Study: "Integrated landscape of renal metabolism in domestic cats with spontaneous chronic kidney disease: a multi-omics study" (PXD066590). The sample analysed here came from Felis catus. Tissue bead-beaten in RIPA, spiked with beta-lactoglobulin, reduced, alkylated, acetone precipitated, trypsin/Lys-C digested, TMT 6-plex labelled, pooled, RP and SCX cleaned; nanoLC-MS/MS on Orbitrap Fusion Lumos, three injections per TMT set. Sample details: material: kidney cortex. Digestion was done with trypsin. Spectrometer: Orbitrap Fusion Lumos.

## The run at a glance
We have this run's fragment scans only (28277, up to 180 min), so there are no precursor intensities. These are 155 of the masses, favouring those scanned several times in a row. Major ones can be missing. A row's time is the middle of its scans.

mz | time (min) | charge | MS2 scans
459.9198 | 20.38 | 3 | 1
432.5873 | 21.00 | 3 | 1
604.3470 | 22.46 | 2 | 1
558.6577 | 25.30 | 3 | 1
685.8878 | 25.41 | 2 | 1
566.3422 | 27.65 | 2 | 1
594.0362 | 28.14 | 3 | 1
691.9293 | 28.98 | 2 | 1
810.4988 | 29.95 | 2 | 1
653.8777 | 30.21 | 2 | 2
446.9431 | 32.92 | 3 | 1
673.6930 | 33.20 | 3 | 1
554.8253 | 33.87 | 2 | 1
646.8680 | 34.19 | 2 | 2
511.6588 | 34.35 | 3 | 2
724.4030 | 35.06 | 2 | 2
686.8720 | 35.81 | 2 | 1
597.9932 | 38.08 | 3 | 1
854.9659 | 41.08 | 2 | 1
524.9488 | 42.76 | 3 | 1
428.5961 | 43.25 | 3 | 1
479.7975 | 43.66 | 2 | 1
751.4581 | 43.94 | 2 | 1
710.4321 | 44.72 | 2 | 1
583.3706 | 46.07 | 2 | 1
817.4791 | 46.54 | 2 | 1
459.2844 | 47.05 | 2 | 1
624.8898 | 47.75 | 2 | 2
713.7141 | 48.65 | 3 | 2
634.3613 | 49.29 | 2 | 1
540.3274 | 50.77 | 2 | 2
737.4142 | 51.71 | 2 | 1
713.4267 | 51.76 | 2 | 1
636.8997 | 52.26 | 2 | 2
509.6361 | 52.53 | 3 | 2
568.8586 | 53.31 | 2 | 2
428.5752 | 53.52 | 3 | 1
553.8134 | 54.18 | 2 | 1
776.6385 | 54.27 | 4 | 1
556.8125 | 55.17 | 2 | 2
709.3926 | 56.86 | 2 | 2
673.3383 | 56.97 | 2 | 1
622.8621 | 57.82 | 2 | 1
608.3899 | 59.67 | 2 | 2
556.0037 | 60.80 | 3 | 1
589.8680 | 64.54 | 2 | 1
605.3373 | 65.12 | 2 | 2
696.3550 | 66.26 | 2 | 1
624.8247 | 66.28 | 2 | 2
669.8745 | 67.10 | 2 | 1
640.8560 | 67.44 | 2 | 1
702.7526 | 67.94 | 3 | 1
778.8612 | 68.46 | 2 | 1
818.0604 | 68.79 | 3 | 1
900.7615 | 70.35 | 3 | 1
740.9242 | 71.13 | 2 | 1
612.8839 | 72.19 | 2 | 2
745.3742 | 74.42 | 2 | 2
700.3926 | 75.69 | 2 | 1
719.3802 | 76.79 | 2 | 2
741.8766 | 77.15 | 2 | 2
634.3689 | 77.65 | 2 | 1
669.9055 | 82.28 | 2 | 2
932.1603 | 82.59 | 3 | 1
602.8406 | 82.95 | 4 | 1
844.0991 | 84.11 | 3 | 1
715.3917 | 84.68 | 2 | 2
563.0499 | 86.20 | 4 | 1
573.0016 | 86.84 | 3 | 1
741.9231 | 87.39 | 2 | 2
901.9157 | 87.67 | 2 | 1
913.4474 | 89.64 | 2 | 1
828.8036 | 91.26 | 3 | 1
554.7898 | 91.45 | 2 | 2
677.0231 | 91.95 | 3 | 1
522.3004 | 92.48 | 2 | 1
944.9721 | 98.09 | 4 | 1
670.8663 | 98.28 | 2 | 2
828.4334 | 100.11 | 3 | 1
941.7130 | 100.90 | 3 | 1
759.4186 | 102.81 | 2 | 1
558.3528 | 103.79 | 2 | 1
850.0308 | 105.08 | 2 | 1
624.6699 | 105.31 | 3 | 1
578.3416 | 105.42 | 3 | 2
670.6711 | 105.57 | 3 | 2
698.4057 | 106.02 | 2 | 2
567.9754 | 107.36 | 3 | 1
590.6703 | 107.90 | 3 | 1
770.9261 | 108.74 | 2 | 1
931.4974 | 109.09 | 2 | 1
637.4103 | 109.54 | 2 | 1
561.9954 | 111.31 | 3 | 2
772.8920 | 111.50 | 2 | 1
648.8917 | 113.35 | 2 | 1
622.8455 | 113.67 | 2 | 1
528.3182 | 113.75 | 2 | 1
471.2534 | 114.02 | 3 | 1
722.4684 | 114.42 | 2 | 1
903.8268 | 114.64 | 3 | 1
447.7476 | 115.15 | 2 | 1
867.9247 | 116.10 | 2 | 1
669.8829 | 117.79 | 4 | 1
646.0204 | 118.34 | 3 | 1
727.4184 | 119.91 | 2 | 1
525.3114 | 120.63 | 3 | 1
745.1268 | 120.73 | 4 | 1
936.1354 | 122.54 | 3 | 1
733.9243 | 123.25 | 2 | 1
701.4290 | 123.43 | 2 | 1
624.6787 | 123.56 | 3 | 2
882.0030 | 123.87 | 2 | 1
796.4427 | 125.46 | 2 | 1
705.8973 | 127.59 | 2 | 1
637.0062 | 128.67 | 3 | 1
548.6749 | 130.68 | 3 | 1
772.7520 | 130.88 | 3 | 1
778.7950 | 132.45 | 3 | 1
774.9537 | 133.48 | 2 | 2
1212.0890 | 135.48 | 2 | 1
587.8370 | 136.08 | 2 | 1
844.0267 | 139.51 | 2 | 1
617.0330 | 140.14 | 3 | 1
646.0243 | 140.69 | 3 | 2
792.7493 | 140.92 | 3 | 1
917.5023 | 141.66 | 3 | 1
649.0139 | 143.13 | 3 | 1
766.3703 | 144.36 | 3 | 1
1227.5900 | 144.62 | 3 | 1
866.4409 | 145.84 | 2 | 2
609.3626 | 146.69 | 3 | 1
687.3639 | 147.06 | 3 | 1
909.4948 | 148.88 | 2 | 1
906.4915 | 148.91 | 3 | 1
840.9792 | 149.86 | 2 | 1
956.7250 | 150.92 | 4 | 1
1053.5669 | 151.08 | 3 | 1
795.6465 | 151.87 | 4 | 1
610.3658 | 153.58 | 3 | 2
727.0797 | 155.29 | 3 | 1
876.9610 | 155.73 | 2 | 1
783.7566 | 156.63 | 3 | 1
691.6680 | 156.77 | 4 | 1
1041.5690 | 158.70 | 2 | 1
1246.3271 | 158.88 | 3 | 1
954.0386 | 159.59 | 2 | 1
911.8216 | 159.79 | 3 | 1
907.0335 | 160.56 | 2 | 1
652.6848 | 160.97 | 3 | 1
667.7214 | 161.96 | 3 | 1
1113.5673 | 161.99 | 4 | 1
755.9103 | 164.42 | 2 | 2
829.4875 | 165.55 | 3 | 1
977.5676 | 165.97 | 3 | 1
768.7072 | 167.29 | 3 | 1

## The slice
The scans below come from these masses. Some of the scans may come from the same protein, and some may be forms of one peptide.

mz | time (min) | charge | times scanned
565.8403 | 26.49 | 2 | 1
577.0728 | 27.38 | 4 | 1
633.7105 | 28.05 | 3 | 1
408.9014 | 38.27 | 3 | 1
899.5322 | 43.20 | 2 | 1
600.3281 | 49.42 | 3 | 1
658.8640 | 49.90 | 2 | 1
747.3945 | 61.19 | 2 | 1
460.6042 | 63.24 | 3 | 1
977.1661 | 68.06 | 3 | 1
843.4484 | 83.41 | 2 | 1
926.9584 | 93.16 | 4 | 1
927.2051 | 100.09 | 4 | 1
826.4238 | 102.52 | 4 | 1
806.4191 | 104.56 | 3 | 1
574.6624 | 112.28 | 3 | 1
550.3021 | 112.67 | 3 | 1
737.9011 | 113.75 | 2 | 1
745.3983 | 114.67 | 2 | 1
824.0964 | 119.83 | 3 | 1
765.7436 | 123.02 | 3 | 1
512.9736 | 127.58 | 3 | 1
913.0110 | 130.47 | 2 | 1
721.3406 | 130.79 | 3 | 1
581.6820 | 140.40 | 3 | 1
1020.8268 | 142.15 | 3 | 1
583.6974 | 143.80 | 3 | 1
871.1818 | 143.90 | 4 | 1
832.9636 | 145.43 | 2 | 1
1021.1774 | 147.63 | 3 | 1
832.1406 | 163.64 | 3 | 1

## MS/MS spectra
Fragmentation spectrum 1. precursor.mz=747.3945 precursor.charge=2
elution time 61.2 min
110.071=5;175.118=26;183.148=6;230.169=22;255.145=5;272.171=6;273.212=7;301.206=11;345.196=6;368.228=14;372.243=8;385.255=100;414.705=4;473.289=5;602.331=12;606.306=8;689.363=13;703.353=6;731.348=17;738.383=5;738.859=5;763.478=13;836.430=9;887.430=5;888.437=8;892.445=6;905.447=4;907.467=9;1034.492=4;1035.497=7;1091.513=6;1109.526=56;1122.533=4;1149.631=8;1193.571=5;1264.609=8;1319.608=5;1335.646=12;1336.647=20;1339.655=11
What it could be:
  (+229.16)-AATESFASDPIR [99%]
What each peak is: y1 = 175.118 | whole tag = 230.169 | a1 = 273.212 | b1 = 301.206 | y3-NH3 = 368.228 | b2 = 372.243 | y3 = 385.255 | b3 = 473.289 | b4 = 602.331 | b5 = 689.363 | p-H2O^2+ = 738.383 | b6 = 836.430 | y8 = 892.445 | b7 = 907.467 | b9-H2O = 1091.513 | b9 = 1109.526 | y10 = 1122.533 | y11 = 1193.571

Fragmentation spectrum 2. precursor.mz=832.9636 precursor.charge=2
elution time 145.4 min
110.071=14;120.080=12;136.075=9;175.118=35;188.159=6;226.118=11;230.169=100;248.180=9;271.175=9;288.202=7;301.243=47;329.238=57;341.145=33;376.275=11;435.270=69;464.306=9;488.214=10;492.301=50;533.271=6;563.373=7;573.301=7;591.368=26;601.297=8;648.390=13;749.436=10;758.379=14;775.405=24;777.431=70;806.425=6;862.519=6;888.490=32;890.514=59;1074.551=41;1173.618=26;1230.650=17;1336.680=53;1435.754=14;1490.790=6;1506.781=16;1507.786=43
What it could be:
  (+229.16)-VYVGELPQDFLR [99%]
What each peak is: immonium F = 120.080 | immonium Y = 136.075 | y1 = 175.118 | PQ internal = 226.118 | whole tag = 230.169 | y2-NH3 = 271.175 | y2 = 288.202 | a1 = 301.243 | b1 = 329.238 | PQD internal = 341.145 | y3 = 435.270 | a2 = 464.306 | PQDF internal = 488.214 | b2 = 492.301 | y4-NH3 = 533.271 | a3 = 563.373 | b3 = 591.368 | PQDFL internal = 601.297 | b4 = 648.390 | a5 = 749.436 | y6-NH3 = 758.379 | y6 = 775.405 | b5 = 777.431 | a6 = 862.519 | y7 = 888.490 | b6 = 890.514 | y9 = 1074.551 | y10 = 1173.618 | b9 = 1230.650 | y11 = 1336.680 | b11 = 1490.790

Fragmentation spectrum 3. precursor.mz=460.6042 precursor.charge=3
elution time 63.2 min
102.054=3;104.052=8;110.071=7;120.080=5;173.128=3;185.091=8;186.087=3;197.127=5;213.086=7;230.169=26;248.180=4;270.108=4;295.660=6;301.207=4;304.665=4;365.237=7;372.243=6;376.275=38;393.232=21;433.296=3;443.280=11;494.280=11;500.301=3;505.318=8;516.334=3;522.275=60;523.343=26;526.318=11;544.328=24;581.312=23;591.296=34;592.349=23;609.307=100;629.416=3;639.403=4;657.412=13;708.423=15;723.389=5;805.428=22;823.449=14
What it could be:
  (+229.16)-AAATLMSEK(+229.16) [99%]
What each peak is: immonium E = 102.054 | immonium M = 104.052 | whole tag = 230.169 | b1 = 301.207 | b2 = 372.243 | y1 = 376.275 | b3 = 443.280 | y2 = 505.318 | a4 = 516.334 | b4-H2O = 526.318 | b4 = 544.328 | y3 = 592.349 | a5 = 629.416 | b5-H2O = 639.403 | b5 = 657.412 | y4 = 723.389

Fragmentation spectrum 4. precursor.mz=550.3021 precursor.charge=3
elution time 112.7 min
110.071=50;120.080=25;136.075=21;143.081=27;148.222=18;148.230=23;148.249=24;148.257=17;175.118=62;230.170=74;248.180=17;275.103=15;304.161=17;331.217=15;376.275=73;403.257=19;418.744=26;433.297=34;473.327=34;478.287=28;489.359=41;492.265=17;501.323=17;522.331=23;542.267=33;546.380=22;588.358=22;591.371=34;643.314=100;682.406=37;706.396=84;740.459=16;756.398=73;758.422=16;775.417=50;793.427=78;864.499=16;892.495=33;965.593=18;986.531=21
What it could be: none found
Seems to contain ions of: (+229.16)-TFLDSVLTTHER (3+), giving y1 = 175.118 | y2 = 304.161 | b2 = 478.287 | y4 = 542.267 | b3 = 591.371 | y5 = 643.314 | b4 = 706.396 | y6 = 756.398 | b5 = 793.427 | b6 = 892.495

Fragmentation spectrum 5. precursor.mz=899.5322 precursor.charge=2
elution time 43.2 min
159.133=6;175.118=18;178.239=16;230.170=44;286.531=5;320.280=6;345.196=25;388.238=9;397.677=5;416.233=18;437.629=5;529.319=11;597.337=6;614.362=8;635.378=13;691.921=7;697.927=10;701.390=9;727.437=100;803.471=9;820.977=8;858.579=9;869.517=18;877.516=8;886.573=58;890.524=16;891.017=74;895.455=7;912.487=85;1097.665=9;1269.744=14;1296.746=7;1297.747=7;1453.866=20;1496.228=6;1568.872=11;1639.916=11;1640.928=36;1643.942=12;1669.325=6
What it could be:
  (+229.16)-DALK(+229.16)PNSPLTQR [99%]
What each peak is: y1 = 175.118 | whole tag = 230.170 | b1 = 345.196 | a2 = 388.238 | b2 = 416.233 | b3 = 529.319 | y5-NH3 = 597.337 | y5 = 614.362 | y9^2+ = 635.378 | y10^2+ = 691.921 | b9^2+ = 697.927 | y6 = 701.390 | y11^2+ = 727.437 | b11-H2O^2+ = 803.471 | a4 = 858.579 | b4 = 886.573 | p-H2O^2+ = 890.524 | p-NH3^2+ = 891.017 | y8-NH3 = 895.455 | y8 = 912.487 | b6 = 1097.665 | y9 = 1269.744 | y11 = 1453.866

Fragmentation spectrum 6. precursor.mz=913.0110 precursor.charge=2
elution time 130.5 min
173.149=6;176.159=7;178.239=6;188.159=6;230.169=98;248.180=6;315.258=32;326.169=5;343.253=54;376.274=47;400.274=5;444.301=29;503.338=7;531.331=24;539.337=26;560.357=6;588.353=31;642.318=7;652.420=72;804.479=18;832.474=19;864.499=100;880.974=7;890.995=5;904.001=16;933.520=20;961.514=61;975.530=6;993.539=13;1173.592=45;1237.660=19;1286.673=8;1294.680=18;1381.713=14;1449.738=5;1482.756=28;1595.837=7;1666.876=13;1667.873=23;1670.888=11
What it could be: no reliable match

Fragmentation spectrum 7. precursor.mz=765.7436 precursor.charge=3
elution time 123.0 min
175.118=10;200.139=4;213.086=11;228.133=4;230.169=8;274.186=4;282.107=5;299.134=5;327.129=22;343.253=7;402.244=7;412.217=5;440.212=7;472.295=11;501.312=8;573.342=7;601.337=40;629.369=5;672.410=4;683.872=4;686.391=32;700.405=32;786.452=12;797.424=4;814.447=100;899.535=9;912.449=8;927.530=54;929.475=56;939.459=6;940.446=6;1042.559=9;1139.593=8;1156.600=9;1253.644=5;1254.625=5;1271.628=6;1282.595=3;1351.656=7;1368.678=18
What it could be:
  (+229.16)-IEEVNLPDNINEGQVQVR [99%]
What each peak is: y1 = 175.118 | NL-CO internal = 200.139 | PD internal = 213.086 | NL internal = 228.133 | whole tag = 230.169 | y2 = 274.186 | PDN internal = 327.129 | b1 = 343.253 | y3 = 402.244 | NLPD internal = 440.212 | b2 = 472.295 | y4 = 501.312 | a3 = 573.342 | b3 = 601.337 | y5 = 629.369 | a4 = 672.410 | y6 = 686.391 | b4 = 700.405 | a5 = 786.452 | b5-NH3 = 797.424 | b5 = 814.447 | a6 = 899.535 | b6 = 927.530 | y8 = 929.475 | y9 = 1042.559 | y10 = 1156.600 | b9 = 1253.644 | y11 = 1271.628 | y12-NH3 = 1351.656 | y12 = 1368.678

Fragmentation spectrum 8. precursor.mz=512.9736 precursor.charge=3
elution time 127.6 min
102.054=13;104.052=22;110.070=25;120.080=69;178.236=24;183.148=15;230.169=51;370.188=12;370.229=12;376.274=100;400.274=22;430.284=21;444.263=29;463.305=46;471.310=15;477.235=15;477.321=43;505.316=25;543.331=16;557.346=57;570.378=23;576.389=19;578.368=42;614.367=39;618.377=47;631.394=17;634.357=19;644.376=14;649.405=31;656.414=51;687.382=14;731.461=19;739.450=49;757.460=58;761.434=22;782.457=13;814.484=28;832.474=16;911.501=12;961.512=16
What it could be:
  (+229.16)-VDLVTMATTK(+229.16) [99%]
What each peak is: immonium M = 104.052 | whole tag = 230.169 | y1 = 376.274 | b2 = 444.263 | y2 = 477.321 | b3 = 557.346 | y3 = 578.368 | y4-H2O = 631.394 | y4 = 649.405 | b4 = 656.414 | b5-H2O = 739.450 | b5 = 757.460

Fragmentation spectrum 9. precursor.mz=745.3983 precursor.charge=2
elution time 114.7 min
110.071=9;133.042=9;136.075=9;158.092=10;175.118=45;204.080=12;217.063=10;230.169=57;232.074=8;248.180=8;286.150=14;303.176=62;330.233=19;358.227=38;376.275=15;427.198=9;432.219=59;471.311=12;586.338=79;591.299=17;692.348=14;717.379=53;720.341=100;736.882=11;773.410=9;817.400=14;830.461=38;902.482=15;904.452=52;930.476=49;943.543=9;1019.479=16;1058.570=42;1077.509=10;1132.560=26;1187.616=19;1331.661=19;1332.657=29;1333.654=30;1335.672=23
What it could be:
  (+229.16)-QLDMILDEQR [99%]
What each peak is: y1-NH3 = 158.092 | y1 = 175.118 | whole tag = 230.169 | y2-NH3 = 286.150 | y2 = 303.176 | a1 = 330.233 | b1 = 358.227 | y3 = 432.219 | b2 = 471.311 | b3 = 586.338 | b4 = 717.379 | p-NH3^2+ = 736.882 | y6 = 773.410 | b5 = 830.461 | y7 = 904.452 | b6 = 943.543 | y8 = 1019.479 | b7 = 1058.570 | y9 = 1132.560 | b8 = 1187.616

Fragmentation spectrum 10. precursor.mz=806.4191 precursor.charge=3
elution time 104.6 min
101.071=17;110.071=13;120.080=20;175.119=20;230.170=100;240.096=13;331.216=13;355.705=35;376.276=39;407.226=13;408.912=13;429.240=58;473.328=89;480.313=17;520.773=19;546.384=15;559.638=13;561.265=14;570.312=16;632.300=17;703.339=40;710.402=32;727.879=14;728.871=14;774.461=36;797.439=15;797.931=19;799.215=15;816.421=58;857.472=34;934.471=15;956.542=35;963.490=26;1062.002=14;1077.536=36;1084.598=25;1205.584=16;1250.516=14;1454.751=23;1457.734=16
What it could be:
  (+229.16)-IHTEFVQQQNFLAAEEQR [99%]
What each peak is: immonium Q = 101.071 | immonium H = 110.071 | immonium F = 120.080 | y1 = 175.119 | whole tag = 230.170 | b4^2+ = 355.705 | b5^2+ = 429.240 | b2 = 480.313 | y4 = 561.265 | y5 = 632.300 | y6 = 703.339 | b4 = 710.402 | b10^2+ = 727.879 | y7 = 816.421 | b5 = 857.472 | b6 = 956.542 | y8 = 963.490 | y9 = 1077.536 | b7 = 1084.598 | y10 = 1205.584 | b10 = 1454.751

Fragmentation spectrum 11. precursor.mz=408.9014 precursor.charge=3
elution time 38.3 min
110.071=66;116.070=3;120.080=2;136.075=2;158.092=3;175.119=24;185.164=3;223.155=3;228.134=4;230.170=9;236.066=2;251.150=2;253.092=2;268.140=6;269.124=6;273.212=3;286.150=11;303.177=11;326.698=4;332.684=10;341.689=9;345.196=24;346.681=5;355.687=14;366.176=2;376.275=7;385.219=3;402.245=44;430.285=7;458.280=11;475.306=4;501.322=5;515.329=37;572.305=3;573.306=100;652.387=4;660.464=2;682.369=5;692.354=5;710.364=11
What it could be:
  (+229.16)-DIDHLVQR [99%]
What each peak is: immonium H = 110.071 | y1-NH3 = 158.092 | y1 = 175.119 | HL-CO internal = 223.155 | VQ internal = 228.134 | whole tag = 230.170 | HL internal = 251.150 | DH internal = 253.092 | y2-NH3 = 286.150 | y2 = 303.177 | y5^2+ = 326.698 | b1 = 345.196 | b4-H2O^2+ = 346.681 | b4^2+ = 355.687 | IDH internal = 366.176 | y3-NH3 = 385.219 | y3 = 402.245 | a2 = 430.285 | b2 = 458.280 | y4 = 515.329 | b3 = 573.306 | y5 = 652.387 | a4 = 682.369 | b4-H2O = 692.354 | b4 = 710.364

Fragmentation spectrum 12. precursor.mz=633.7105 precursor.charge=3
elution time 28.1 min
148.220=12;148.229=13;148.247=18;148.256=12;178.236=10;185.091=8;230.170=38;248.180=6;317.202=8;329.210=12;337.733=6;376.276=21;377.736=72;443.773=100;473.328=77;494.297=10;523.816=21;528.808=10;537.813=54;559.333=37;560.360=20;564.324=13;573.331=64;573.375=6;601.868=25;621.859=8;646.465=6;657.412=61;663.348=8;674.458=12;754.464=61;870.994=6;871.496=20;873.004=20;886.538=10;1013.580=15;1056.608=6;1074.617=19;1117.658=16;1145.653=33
What it could be:
  (+229.16)-SK(+229.16)PDTSAPPSPK(+229.16) [99%]
What each peak is: PS internal = 185.091 | whole tag = 230.170 | b1 = 317.202 | y4^2+ = 329.210 | b2^2+ = 337.733 | y1 = 376.276 | y5^2+ = 377.736 | b4^2+ = 443.773 | y2 = 473.328 | b5^2+ = 494.297 | b6-H2O^2+ = 528.808 | b6^2+ = 537.813 | y3 = 560.360 | b7-H2O^2+ = 564.324 | b7^2+ = 573.331 | b8^2+ = 621.859 | a2 = 646.465 | y4 = 657.412 | b2 = 674.458 | y5 = 754.464 | b4 = 886.538 | y8 = 1013.580 | b6-H2O = 1056.608 | b6 = 1074.617 | a7 = 1117.658 | b7 = 1145.653

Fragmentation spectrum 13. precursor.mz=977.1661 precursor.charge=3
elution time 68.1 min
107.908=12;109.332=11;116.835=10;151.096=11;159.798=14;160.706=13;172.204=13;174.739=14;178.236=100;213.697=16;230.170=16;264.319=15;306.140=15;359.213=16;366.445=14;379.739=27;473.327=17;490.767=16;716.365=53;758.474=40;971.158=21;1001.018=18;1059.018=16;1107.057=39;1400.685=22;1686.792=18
What it could be:
  (+229.16)-EIEDPDDQK(+229.16)PEDWDERPK(+229.16) selected as M+1 [90%]
What each peak is: whole tag = 230.170 | b1 = 359.213 | y4^2+ = 379.739 | y2 = 473.327 | b4 = 716.365 | y4 = 758.474 | p-NH3^3+ = 971.158 | y12^2+ = 1001.018 | y14^2+ = 1107.057 | y9 = 1400.685

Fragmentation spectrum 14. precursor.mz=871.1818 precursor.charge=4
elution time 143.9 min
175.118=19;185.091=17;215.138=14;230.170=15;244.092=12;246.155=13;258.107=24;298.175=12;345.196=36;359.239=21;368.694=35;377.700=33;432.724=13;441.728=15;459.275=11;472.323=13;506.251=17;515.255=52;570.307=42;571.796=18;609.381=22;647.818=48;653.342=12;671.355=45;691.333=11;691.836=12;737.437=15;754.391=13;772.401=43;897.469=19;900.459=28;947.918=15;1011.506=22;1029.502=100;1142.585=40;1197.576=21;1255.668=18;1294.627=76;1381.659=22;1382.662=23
What it could be:
  (+229.16)-DPQTTQELLTTLQDASESPGENC(+57.02)QHLLAR [99%]
What each peak is: y1 = 175.118 | SP internal = 185.091 | LT internal = 215.138 | whole tag = 230.170 | QD internal = 244.092 | y2 = 246.155 | QE internal = 258.107 | b1 = 345.196 | y3 = 359.239 | y4 = 472.323 | b3 = 570.307 | y5 = 609.381 | y11^2+ = 647.818 | b4-H2O = 653.342 | b4 = 671.355 | y12^2+ = 691.333 | y12^2+ 13C = 691.836 | y6 = 737.437 | b5-H2O = 754.391 | b5 = 772.401 | y7 = 897.469 | b6 = 900.459 | y17-NH3^2+ = 947.918 | y8 = 1011.506 | b7 = 1029.502 | b8 = 1142.585 | y10 = 1197.576 | b9 = 1255.668 | y11 = 1294.627 | y12 = 1381.659 | y12 13C = 1382.662

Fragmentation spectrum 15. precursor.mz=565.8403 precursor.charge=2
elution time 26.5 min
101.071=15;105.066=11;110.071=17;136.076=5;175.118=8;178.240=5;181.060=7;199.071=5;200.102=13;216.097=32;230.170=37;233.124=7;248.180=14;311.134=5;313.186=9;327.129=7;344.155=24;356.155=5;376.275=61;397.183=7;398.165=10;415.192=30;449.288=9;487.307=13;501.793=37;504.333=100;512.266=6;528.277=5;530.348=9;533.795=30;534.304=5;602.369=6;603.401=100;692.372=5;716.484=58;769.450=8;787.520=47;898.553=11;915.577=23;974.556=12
What it could be:
  SQQALVQK(+229.16) [99%]
What each peak is: immonium Q = 101.071 | b2-NH3 = 199.071 | QA internal = 200.102 | b2 = 216.097 | whole tag = 230.170 | QAL internal = 313.186 | b3-NH3 = 327.129 | b3 = 344.155 | y1 = 376.275 | b4-H2O = 397.183 | b4-NH3 = 398.165 | b4 = 415.192 | y2-NH3 = 487.307 | y2 = 504.333 | b5 = 528.277 | y3 = 603.401 | y4 = 716.484 | y5 = 787.520 | y6-NH3 = 898.553 | y6 = 915.577

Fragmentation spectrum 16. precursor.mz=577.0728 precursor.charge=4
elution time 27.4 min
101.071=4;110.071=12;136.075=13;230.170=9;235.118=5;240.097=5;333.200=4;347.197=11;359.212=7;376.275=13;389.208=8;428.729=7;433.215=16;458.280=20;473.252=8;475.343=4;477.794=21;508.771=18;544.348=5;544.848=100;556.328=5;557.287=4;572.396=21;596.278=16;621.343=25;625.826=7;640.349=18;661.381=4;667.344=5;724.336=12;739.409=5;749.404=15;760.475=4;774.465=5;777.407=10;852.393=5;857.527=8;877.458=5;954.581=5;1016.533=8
What it could be:
  (+229.16)-SPPEHPAAPHTPPSTPVK(+229.16) [99%]
What each peak is: immonium H = 110.071 | whole tag = 230.170 | y1 = 376.275 | b5^2+ = 389.208 | b6-H2O^2+ = 428.729 | b7^2+ = 473.252 | y2 = 475.343 | y7^2+ = 477.794 | b8^2+ = 508.771 | y3 = 572.396 | b10^2+ = 625.826 | b4 = 640.349 | b11-H2O^2+ = 667.344 | y5 = 760.475 | b5 = 777.407 | y6 = 857.527 | y7 = 954.581 | b8 = 1016.533

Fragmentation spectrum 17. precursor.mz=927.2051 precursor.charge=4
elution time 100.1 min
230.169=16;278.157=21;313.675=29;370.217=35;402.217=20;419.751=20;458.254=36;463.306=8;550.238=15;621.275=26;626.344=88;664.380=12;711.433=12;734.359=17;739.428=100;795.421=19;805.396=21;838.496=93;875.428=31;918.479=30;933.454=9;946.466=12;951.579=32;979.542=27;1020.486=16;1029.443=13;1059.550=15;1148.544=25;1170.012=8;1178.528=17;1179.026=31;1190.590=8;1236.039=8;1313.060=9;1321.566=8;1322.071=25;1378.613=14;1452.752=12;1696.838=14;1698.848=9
What it could be:
  (+229.16)-NNPAIVIIGNN(+0.98)GQIHYDHQNDGASQALASC(+57.02)QR [95%]
What each peak is: whole tag = 230.169 | b2 = 458.254 | y4 = 550.238 | y5 = 621.275 | b4 = 626.344 | a5 = 711.433 | y6 = 734.359 | b5 = 739.428 | y7 = 805.396 | b6 = 838.496 | y8 = 933.454 | b7 = 951.579 | y9 = 1020.486 | y18^2+ = 1029.443 | y11 = 1148.544 | y21-NH3^2+ = 1170.012 | y21^2+ = 1178.528 | y21^2+ 13C = 1179.026 | y22^2+ = 1236.039 | y24-NH3^2+ = 1313.060 | y24^2+ = 1321.566

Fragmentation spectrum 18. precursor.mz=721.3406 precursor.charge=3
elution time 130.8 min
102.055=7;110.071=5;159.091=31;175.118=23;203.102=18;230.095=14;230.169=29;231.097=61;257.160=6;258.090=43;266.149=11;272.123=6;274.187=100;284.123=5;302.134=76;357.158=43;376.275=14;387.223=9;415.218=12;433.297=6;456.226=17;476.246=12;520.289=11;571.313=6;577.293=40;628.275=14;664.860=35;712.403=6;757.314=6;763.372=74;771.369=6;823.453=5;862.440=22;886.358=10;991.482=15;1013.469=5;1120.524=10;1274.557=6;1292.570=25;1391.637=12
What it could be:
  TEAIPC(+57.02)VVGDEEVWTSDVR [99%]
What each peak is: immonium E = 102.055 | immonium W = 159.091 | y1 = 175.118 | a2 = 203.102 | PC(+57.02)-CO internal = 230.095 | b2 = 231.097 | y2-NH3 = 257.160 | PC(+57.02) internal = 258.090 | VGD internal = 272.123 | y2 = 274.187 | b3-H2O = 284.123 | b3 = 302.134 | PC(+57.02)V internal = 357.158 | a4 = 387.223 | b4 = 415.218 | PC(+57.02)VV internal = 456.226 | y4 = 476.246 | y5 = 577.293 | PC(+57.02)VVGD internal = 628.275 | y6 = 763.372 | b7 = 771.369 | y7 = 862.440 | y8 = 991.482 | y9 = 1120.524 | y11-H2O = 1274.557 | y11 = 1292.570 | y12 = 1391.637

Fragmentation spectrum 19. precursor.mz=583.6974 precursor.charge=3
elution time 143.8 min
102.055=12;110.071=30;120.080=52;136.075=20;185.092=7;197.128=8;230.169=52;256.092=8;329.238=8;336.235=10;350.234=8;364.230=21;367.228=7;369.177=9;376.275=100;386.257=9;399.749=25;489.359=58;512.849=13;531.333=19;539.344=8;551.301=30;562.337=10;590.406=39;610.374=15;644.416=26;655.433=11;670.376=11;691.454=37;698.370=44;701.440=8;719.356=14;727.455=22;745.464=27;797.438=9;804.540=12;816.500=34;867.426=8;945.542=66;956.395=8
What it could be:
  (+229.16)-VTTLTAELTTLK(+229.16) [99%]
What each peak is: immonium E = 102.055 | whole tag = 230.169 | b1 = 329.238 | y1 = 376.275 | y2 = 489.359 | b3 = 531.333 | y3 = 590.406 | b4 = 644.416 | y4 = 691.454 | b5-H2O = 727.455 | b5 = 745.464 | y5 = 804.540 | b6 = 816.500 | b7 = 945.542

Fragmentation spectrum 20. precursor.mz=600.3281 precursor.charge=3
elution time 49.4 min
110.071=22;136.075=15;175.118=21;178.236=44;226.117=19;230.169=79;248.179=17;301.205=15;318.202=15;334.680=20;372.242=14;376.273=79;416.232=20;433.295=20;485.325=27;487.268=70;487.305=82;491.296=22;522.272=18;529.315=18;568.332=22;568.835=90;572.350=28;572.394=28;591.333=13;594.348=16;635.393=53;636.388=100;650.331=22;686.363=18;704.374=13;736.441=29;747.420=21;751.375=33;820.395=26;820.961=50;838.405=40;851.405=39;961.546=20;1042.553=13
What it could be:
  (+229.16)-YEAGTSPQTPLHLR [90%]
What each peak is: immonium H = 110.071 | immonium Y = 136.075 | y1 = 175.118 | whole tag = 230.169 | y5^2+ = 318.202 | b2 = 522.272 | y5 = 635.393 | b4 = 650.331 | y6 = 736.441 | b5 = 751.375 | b6-H2O = 820.395 | b6 = 838.405 | y8 = 961.546

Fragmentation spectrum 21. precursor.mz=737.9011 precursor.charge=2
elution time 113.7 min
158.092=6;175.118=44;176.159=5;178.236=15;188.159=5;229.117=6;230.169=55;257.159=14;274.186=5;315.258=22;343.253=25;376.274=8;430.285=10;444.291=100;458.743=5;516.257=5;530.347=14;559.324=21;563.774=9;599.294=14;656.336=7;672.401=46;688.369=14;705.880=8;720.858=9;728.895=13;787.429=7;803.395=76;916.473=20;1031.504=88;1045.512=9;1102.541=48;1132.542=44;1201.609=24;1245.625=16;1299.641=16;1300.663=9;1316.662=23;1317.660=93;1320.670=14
What it could be:
  (+229.16)-TVEVADEEVVR [98%]
What each peak is: y1-NH3 = 158.092 | y1 = 175.118 | whole tag = 230.169 | y2-NH3 = 257.159 | y2 = 274.186 | b2 = 430.285 | y8^2+ = 458.743 | b3 = 559.324 | p-H2O^2+ = 728.895 | y8 = 916.473 | y9 = 1045.512 | b8 = 1102.541 | b9 = 1201.609

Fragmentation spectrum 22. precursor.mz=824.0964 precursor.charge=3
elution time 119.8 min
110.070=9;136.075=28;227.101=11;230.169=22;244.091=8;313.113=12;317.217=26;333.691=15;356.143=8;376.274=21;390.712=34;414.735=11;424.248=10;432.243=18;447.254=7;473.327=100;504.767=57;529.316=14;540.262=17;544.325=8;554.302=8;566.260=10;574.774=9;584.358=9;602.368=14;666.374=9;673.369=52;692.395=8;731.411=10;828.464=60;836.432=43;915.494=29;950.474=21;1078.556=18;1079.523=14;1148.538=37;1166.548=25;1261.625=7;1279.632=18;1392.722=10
What it could be:
  (+229.16)-VTNEYNESLLYSPEEPK(+229.16) [99%]
What each peak is: immonium Y = 136.075 | PE internal = 227.101 | whole tag = 230.169 | NE internal = 244.091 | PEE internal = 356.143 | y1 = 376.274 | y5^2+ = 414.735 | y2 = 473.327 | b3 = 544.325 | y3-H2O = 584.358 | y3 = 602.368 | b4 = 673.369 | y4 = 731.411 | y5 = 828.464 | b5 = 836.432 | y6 = 915.494 | b6 = 950.474 | y7 = 1078.556 | b7 = 1079.523 | b8-H2O = 1148.538 | b8 = 1166.548 | b9-H2O = 1261.625 | b9 = 1279.632 | b10 = 1392.722

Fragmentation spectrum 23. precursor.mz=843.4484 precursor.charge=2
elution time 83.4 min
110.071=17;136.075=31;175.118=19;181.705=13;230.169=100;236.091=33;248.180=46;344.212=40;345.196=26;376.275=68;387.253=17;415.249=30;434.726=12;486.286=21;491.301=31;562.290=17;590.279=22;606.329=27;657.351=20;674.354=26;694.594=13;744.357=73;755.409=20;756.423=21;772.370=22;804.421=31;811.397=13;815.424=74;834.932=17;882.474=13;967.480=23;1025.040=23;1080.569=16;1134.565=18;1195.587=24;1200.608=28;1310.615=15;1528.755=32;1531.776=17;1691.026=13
What it could be:
  (+229.16)-NAAGNFYIN(+0.98)DK(+229.16) [99%]
What each peak is: immonium Y = 136.075 | whole tag = 230.169 | b1 = 344.212 | y1 = 376.275 | a2 = 387.253 | b2 = 415.249 | b3 = 486.286 | y2 = 491.301 | y3 = 606.329 | b5 = 657.351 | b6 = 804.421 | p-NH3^2+ = 834.932 | y5 = 882.474 | b7 = 967.480 | b8 = 1080.569 | b9 = 1195.587 | y8 = 1200.608 | b10 = 1310.615

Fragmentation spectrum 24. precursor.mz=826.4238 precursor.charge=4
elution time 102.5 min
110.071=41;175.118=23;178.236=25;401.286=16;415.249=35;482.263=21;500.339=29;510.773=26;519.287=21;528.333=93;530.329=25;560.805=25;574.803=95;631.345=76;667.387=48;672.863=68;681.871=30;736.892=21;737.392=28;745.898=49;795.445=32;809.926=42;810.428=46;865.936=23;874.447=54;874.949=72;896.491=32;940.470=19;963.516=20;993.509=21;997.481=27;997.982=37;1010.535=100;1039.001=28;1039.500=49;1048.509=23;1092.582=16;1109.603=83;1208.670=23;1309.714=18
What it could be:
  (+229.16)-GAGIP(+15.99)GQHGQITQQEMDTVVNTQHEILR [85%]
  (+229.16)-GAGIPGQH(+15.99)GQITQQEMDTVVNTQHEILR [15%]
Positional isomers that this scan does not fully resolve.
What each peak is under the best match: immonium H = 110.071 | y1 = 175.118 | y3 = 401.286 | b3 = 415.249 | b8^2+ = 482.263 | a4 = 500.339 | b9^2+ = 510.773 | b4 = 528.333 | y4 = 530.329 | b10^2+ = 574.803 | b11^2+ = 631.345 | y5 = 667.387 | b12-H2O^2+ = 672.863 | b12^2+ = 681.871 | b13-H2O^2+ = 736.892 | b13-H2O^2+ 13C = 737.392 | b13^2+ = 745.898 | y6 = 795.445 | b14^2+ = 809.926 | b14^2+ 13C = 810.428 | b15-NH3^2+ = 865.936 | b15^2+ = 874.447 | b15^2+ 13C = 874.949 | y7 = 896.491 | b8 = 963.516 | y8-NH3 = 993.509 | b17^2+ = 997.481 | b17^2+ 13C = 997.982 | y8 = 1010.535 | b18-H2O^2+ = 1039.001 | b18-NH3^2+ = 1039.500 | y9-NH3 = 1092.582 | y9 = 1109.603 | y10 = 1208.670 | y11 = 1309.714

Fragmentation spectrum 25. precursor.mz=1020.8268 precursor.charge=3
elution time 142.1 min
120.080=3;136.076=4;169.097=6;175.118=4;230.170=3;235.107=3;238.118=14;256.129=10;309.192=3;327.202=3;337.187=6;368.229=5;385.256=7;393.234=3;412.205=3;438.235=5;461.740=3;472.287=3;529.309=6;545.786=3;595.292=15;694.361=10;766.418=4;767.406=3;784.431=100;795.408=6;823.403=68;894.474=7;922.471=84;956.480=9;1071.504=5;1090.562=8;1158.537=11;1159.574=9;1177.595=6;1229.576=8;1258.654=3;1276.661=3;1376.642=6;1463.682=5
What it could be:
  (+229.16)-YSDVEVPASVTGYSFASDGDPGTGSPLR [99%]
What each peak is: immonium F = 120.080 | immonium Y = 136.076 | PA internal = 169.097 | y1 = 175.118 | whole tag = 230.170 | SF internal = 235.107 | PAS-H2O internal = 238.118 | PAS internal = 256.129 | y3-NH3 = 368.229 | y3 = 385.256 | b1 = 393.234 | y4 = 472.287 | y5 = 529.309 | b3 = 595.292 | b4 = 694.361 | y8-H2O = 766.418 | y8-NH3 = 767.406 | y8 = 784.431 | a5 = 795.408 | b5 = 823.403 | a6 = 894.474 | b6 = 922.471 | y10 = 956.480 | y11 = 1071.504 | b8 = 1090.562 | y12 = 1158.537 | b9-H2O = 1159.574 | b9 = 1177.595 | y13 = 1229.576 | b10-H2O = 1258.654 | b10 = 1276.661 | y14 = 1376.642 | y15 = 1463.682

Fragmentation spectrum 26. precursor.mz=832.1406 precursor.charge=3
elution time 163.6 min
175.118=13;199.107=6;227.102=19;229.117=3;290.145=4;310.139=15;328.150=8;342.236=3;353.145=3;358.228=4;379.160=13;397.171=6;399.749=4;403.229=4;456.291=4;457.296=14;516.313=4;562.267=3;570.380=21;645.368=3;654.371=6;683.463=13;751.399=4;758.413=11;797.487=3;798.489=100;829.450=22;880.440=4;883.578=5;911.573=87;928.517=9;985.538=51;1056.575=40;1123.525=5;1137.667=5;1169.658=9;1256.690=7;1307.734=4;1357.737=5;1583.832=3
What it could be:
  (+229.16)-GAVLLDLPETSLAGVANQLLDR [99%]
What each peak is: y1 = 175.118 | PE-CO internal = 199.107 | PE internal = 227.102 | LD internal = 229.117 | y2 = 290.145 | PET-H2O internal = 310.139 | PET internal = 328.150 | b2 = 358.228 | y3 = 403.229 | b3 = 457.296 | y4 = 516.313 | b4 = 570.380 | b5 = 683.463 | y6 = 758.413 | b6 = 798.489 | y7 = 829.450 | a7 = 883.578 | b7 = 911.573 | y8 = 928.517 | y9 = 985.538 | y10 = 1056.575 | b9 = 1137.667 | y11 = 1169.658 | y12 = 1256.690 | b11-H2O = 1307.734 | y13 = 1357.737 | y15 = 1583.832

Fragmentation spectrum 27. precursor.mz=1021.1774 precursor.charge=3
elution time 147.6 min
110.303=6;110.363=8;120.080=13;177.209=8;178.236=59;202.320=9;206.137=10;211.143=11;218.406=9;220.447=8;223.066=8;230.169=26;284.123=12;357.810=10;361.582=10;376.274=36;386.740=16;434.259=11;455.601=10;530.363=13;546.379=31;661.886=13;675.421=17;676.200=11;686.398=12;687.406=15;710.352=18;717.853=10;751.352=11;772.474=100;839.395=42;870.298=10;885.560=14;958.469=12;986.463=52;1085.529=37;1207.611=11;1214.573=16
What it could be:
  (+229.16)-STYEEFVEGTGSLDEDTSLPEGLK(+229.16) [90%]
What each peak is: immonium F = 120.080 | LP internal = 211.143 | whole tag = 230.169 | PEG internal = 284.123 | y1 = 376.274 | y5^2+ = 386.740 | y3 = 546.379 | y4 = 675.421 | b4 = 710.352 | y5 = 772.474 | b5 = 839.395 | y6 = 885.560 | a6 = 958.469 | b6 = 986.463 | b7 = 1085.529 | b8 = 1214.573

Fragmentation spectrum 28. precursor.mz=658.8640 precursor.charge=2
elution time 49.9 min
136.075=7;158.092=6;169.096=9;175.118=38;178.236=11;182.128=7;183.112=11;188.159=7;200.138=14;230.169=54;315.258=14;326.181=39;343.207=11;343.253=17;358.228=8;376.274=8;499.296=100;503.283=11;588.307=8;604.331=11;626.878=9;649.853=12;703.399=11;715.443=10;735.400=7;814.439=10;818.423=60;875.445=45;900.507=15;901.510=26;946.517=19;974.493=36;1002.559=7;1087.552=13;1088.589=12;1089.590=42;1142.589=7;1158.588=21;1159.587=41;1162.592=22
What it could be:
  (+229.16)-IC(+57.02)TVDGVPAR [99%]
What each peak is: y1-NH3 = 158.092 | PA internal = 169.096 | y1 = 175.118 | whole tag = 230.169 | a1 = 315.258 | y3-NH3 = 326.181 | y3 = 343.207 | b1 = 343.253 | y5 = 499.296 | b2 = 503.283 | b3 = 604.331 | p-H2O^2+ = 649.853 | b4 = 703.399 | y8 = 814.439 | b5 = 818.423 | b6 = 875.445

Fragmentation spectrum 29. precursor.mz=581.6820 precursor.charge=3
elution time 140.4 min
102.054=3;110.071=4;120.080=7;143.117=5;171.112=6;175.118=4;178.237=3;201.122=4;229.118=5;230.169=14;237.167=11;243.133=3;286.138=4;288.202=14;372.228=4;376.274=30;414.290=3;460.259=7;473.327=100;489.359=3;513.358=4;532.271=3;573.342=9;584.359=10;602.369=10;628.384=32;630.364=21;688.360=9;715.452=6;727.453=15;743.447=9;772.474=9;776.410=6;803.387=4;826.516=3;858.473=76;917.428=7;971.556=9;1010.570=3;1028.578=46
What it could be:
  (+229.16)-TELGLDLGLEPK(+229.16) [99%]
What each peak is: immonium E = 102.054 | LG-CO internal = 143.117 | LG internal = 171.112 | LD-CO internal = 201.122 | LD internal = 229.118 | whole tag = 230.169 | y2^2+ = 237.167 | EL internal = 243.133 | GLD internal = 286.138 | y1 = 376.274 | b2 = 460.259 | y2 = 473.327 | b3 = 573.342 | y3-H2O = 584.359 | y3 = 602.369 | b4 = 630.364 | y4 = 715.452 | b5 = 743.447 | y5 = 772.474 | b6 = 858.473 | b7 = 971.556 | b8-H2O = 1010.570 | b8 = 1028.578

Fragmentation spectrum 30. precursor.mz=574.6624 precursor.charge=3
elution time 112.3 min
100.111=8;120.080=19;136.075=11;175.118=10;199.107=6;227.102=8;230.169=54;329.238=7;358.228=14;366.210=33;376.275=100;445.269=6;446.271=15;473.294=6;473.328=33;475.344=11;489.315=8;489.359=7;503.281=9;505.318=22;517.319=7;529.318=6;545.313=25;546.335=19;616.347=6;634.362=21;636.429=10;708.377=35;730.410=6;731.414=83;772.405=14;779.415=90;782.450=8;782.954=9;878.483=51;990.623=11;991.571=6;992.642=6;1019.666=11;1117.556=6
What it could be:
  (+229.16)-DTVYAVIPEEK(+229.16) [99%]
What each peak is: immonium Y = 136.075 | PE-CO internal = 199.107 | PE internal = 227.102 | whole tag = 230.169 | y4^2+ = 366.210 | y1 = 376.275 | y2 = 505.318 | a3 = 517.319 | b3 = 545.313 | y3-H2O = 616.347 | y3 = 634.362 | b4 = 708.377 | y4 = 731.414 | b5 = 779.415 | b6 = 878.483 | b7 = 991.571

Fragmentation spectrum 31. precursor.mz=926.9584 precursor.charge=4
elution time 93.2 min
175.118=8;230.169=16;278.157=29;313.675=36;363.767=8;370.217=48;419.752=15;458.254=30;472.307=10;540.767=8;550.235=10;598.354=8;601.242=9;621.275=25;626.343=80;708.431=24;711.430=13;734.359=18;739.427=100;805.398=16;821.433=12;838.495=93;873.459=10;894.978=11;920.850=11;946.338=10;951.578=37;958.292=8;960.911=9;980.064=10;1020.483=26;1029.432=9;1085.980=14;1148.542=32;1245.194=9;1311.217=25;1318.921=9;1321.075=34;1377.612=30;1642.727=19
Compared with scan 17, this peptide measures about 0.99 Da lighter. Recurring here: scan 17's b7, y4, y5, y6, y7, y9, y11 and y18^2+. Shifted by that mass, divided by the ion's charge: scan 17's y24^2+ to 1321.075.
What it could be:
  (+229.16)-NNPAIVIIGNNGQIHYDHQNDGASQALASC(+57.02)QR [99%]
What each peak is: y1 = 175.118 | whole tag = 230.169 | b2 = 458.254 | y4 = 550.235 | y5 = 621.275 | b4 = 626.343 | a5 = 711.430 | y6 = 734.359 | b5 = 739.427 | y7 = 805.398 | b6 = 838.495 | b7 = 951.578 | y17^2+ = 960.911 | y9 = 1020.483 | y18^2+ = 1029.432 | y19^2+ = 1085.980 | y11 = 1148.542 | y24^2+ = 1321.075 | y13 = 1377.612 | y15 = 1642.727

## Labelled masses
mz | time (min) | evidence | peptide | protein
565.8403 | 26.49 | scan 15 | SQQALVQK(+229.16) | ATP5PB
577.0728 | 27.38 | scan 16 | (+229.16)-SPPEHPAAPHTPPSTPVK(+229.16) | ADD1
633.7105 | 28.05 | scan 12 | (+229.16)-SK(+229.16)PDTSAPPSPK(+229.16) | CANX
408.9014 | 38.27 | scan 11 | (+229.16)-DIDHLVQR | LMAN1
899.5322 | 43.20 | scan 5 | (+229.16)-DALK(+229.16)PNSPLTQR | TTC38
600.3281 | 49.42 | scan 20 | (+229.16)-YEAGTSPQTPLHLR | TRIM21
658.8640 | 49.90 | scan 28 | (+229.16)-IC(+57.02)TVDGVPAR | RRAS
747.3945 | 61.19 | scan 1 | (+229.16)-AATESFASDPIR | PKM
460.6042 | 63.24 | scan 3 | (+229.16)-AAATLMSEK(+229.16) | SLC4A1
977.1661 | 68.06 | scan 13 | (+229.16)-EIEDPDDQK(+229.16)PEDWDERPK(+229.16) selected as M+1 | CANX
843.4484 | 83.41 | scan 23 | (+229.16)-NAAGNFYIN(+0.98)DK(+229.16) | ALDH4A1
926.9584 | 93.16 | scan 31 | (+229.16)-NNPAIVIIGNNGQIHYDHQNDGASQALASC(+57.02)QR | LMAN1
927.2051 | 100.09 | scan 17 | (+229.16)-NNPAIVIIGNN(+0.98)GQIHYDHQNDGASQALASC(+57.02)QR | LMAN1
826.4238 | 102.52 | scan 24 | (+229.16)-GAGIP(+15.99)GQHGQITQQEMDTVVNTQHEILR (site uncertain) | LMAN1
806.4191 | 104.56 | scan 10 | (+229.16)-IHTEFVQQQNFLAAEEQR | TRIM21
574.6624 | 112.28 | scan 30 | (+229.16)-DTVYAVIPEEK(+229.16) | ATPAF1
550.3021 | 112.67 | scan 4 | not assigned | -
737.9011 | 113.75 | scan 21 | (+229.16)-TVEVADEEVVR | MTDH
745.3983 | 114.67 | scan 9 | (+229.16)-QLDMILDEQR | LMAN1
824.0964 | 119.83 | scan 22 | (+229.16)-VTNEYNESLLYSPEEPK(+229.16) | NADK2
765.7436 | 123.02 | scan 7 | (+229.16)-IEEVNLPDNINEGQVQVR | PTGR2
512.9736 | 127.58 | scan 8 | (+229.16)-VDLVTMATTK(+229.16) | NADSYN1
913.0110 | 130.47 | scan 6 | not assigned | -
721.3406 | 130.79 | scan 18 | TEAIPC(+57.02)VVGDEEVWTSDVR | ALDH4A1
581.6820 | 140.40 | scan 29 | (+229.16)-TELGLDLGLEPK(+229.16) | MTDH
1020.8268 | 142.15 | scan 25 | (+229.16)-YSDVEVPASVTGYSFASDGDPGTGSPLR | ADD1
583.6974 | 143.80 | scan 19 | (+229.16)-VTTLTAELTTLK(+229.16) | NUMA1
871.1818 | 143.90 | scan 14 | (+229.16)-DPQTTQELLTTLQDASESPGENC(+57.02)QHLLAR | TTC38
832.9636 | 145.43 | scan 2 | (+229.16)-VYVGELPQDFLR | TOLLIP
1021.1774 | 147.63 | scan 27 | (+229.16)-STYEEFVEGTGSLDEDTSLPEGLK(+229.16) | AFG3L2
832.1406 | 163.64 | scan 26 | (+229.16)-GAVLLDLPETSLAGVANQLLDR | SLC4A1

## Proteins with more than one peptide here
- Scans 3 and 26: 2 peptides of Anion exchange protein (SLC4A1, A0ABI7ZBZ1). These scans cover residues 153-174 and 328-336 of its 960 residues.
- Scans 5 and 14: 2 peptides of Tetratricopeptide repeat protein 38 (TTC38, A0ABI8A2M0). These scans cover residues 305-333 and 406-417 of its 429 residues.
- Scans 9, 11, 17, 24 and 31: 4 peptides of L-type lectin-like domain-containing protein (LMAN1, A0ABI7XWC2). These scans cover residues 169-200, 359-368, 382-409 and 457-464 of its 611 residues.
- Scans 10 and 20: 2 peptides of RING-type E3 ubiquitin transferase (TRIM21, A0ABI7ZPY1). These scans cover residues 205-222 and 415-428 of its 496 residues.
- Scans 12 and 13: 2 peptides of Calnexin (CANX, A0ABI7ZKC6). These scans cover residues 47-58 and 276-293 of its 553 residues.
- Scans 16 and 25: 2 peptides of Class II aldolase/adducin N-terminal domain-containing protein (ADD1, A0ABI7ZW12). These scans cover residues 407-434 and 600-617 of its 739 residues.
- Scans 18 and 23: 2 peptides of Multifunctional fusion protein (ALDH4A1, A0ABI7YPM2). These scans cover residues 61-79 and 499-509 of its 607 residues.
- Scans 21 and 29: 2 peptides of Metadherin (MTDH, A0ABI7ZI33). These scans cover residues 34-45 and 132-142 of its 612 residues.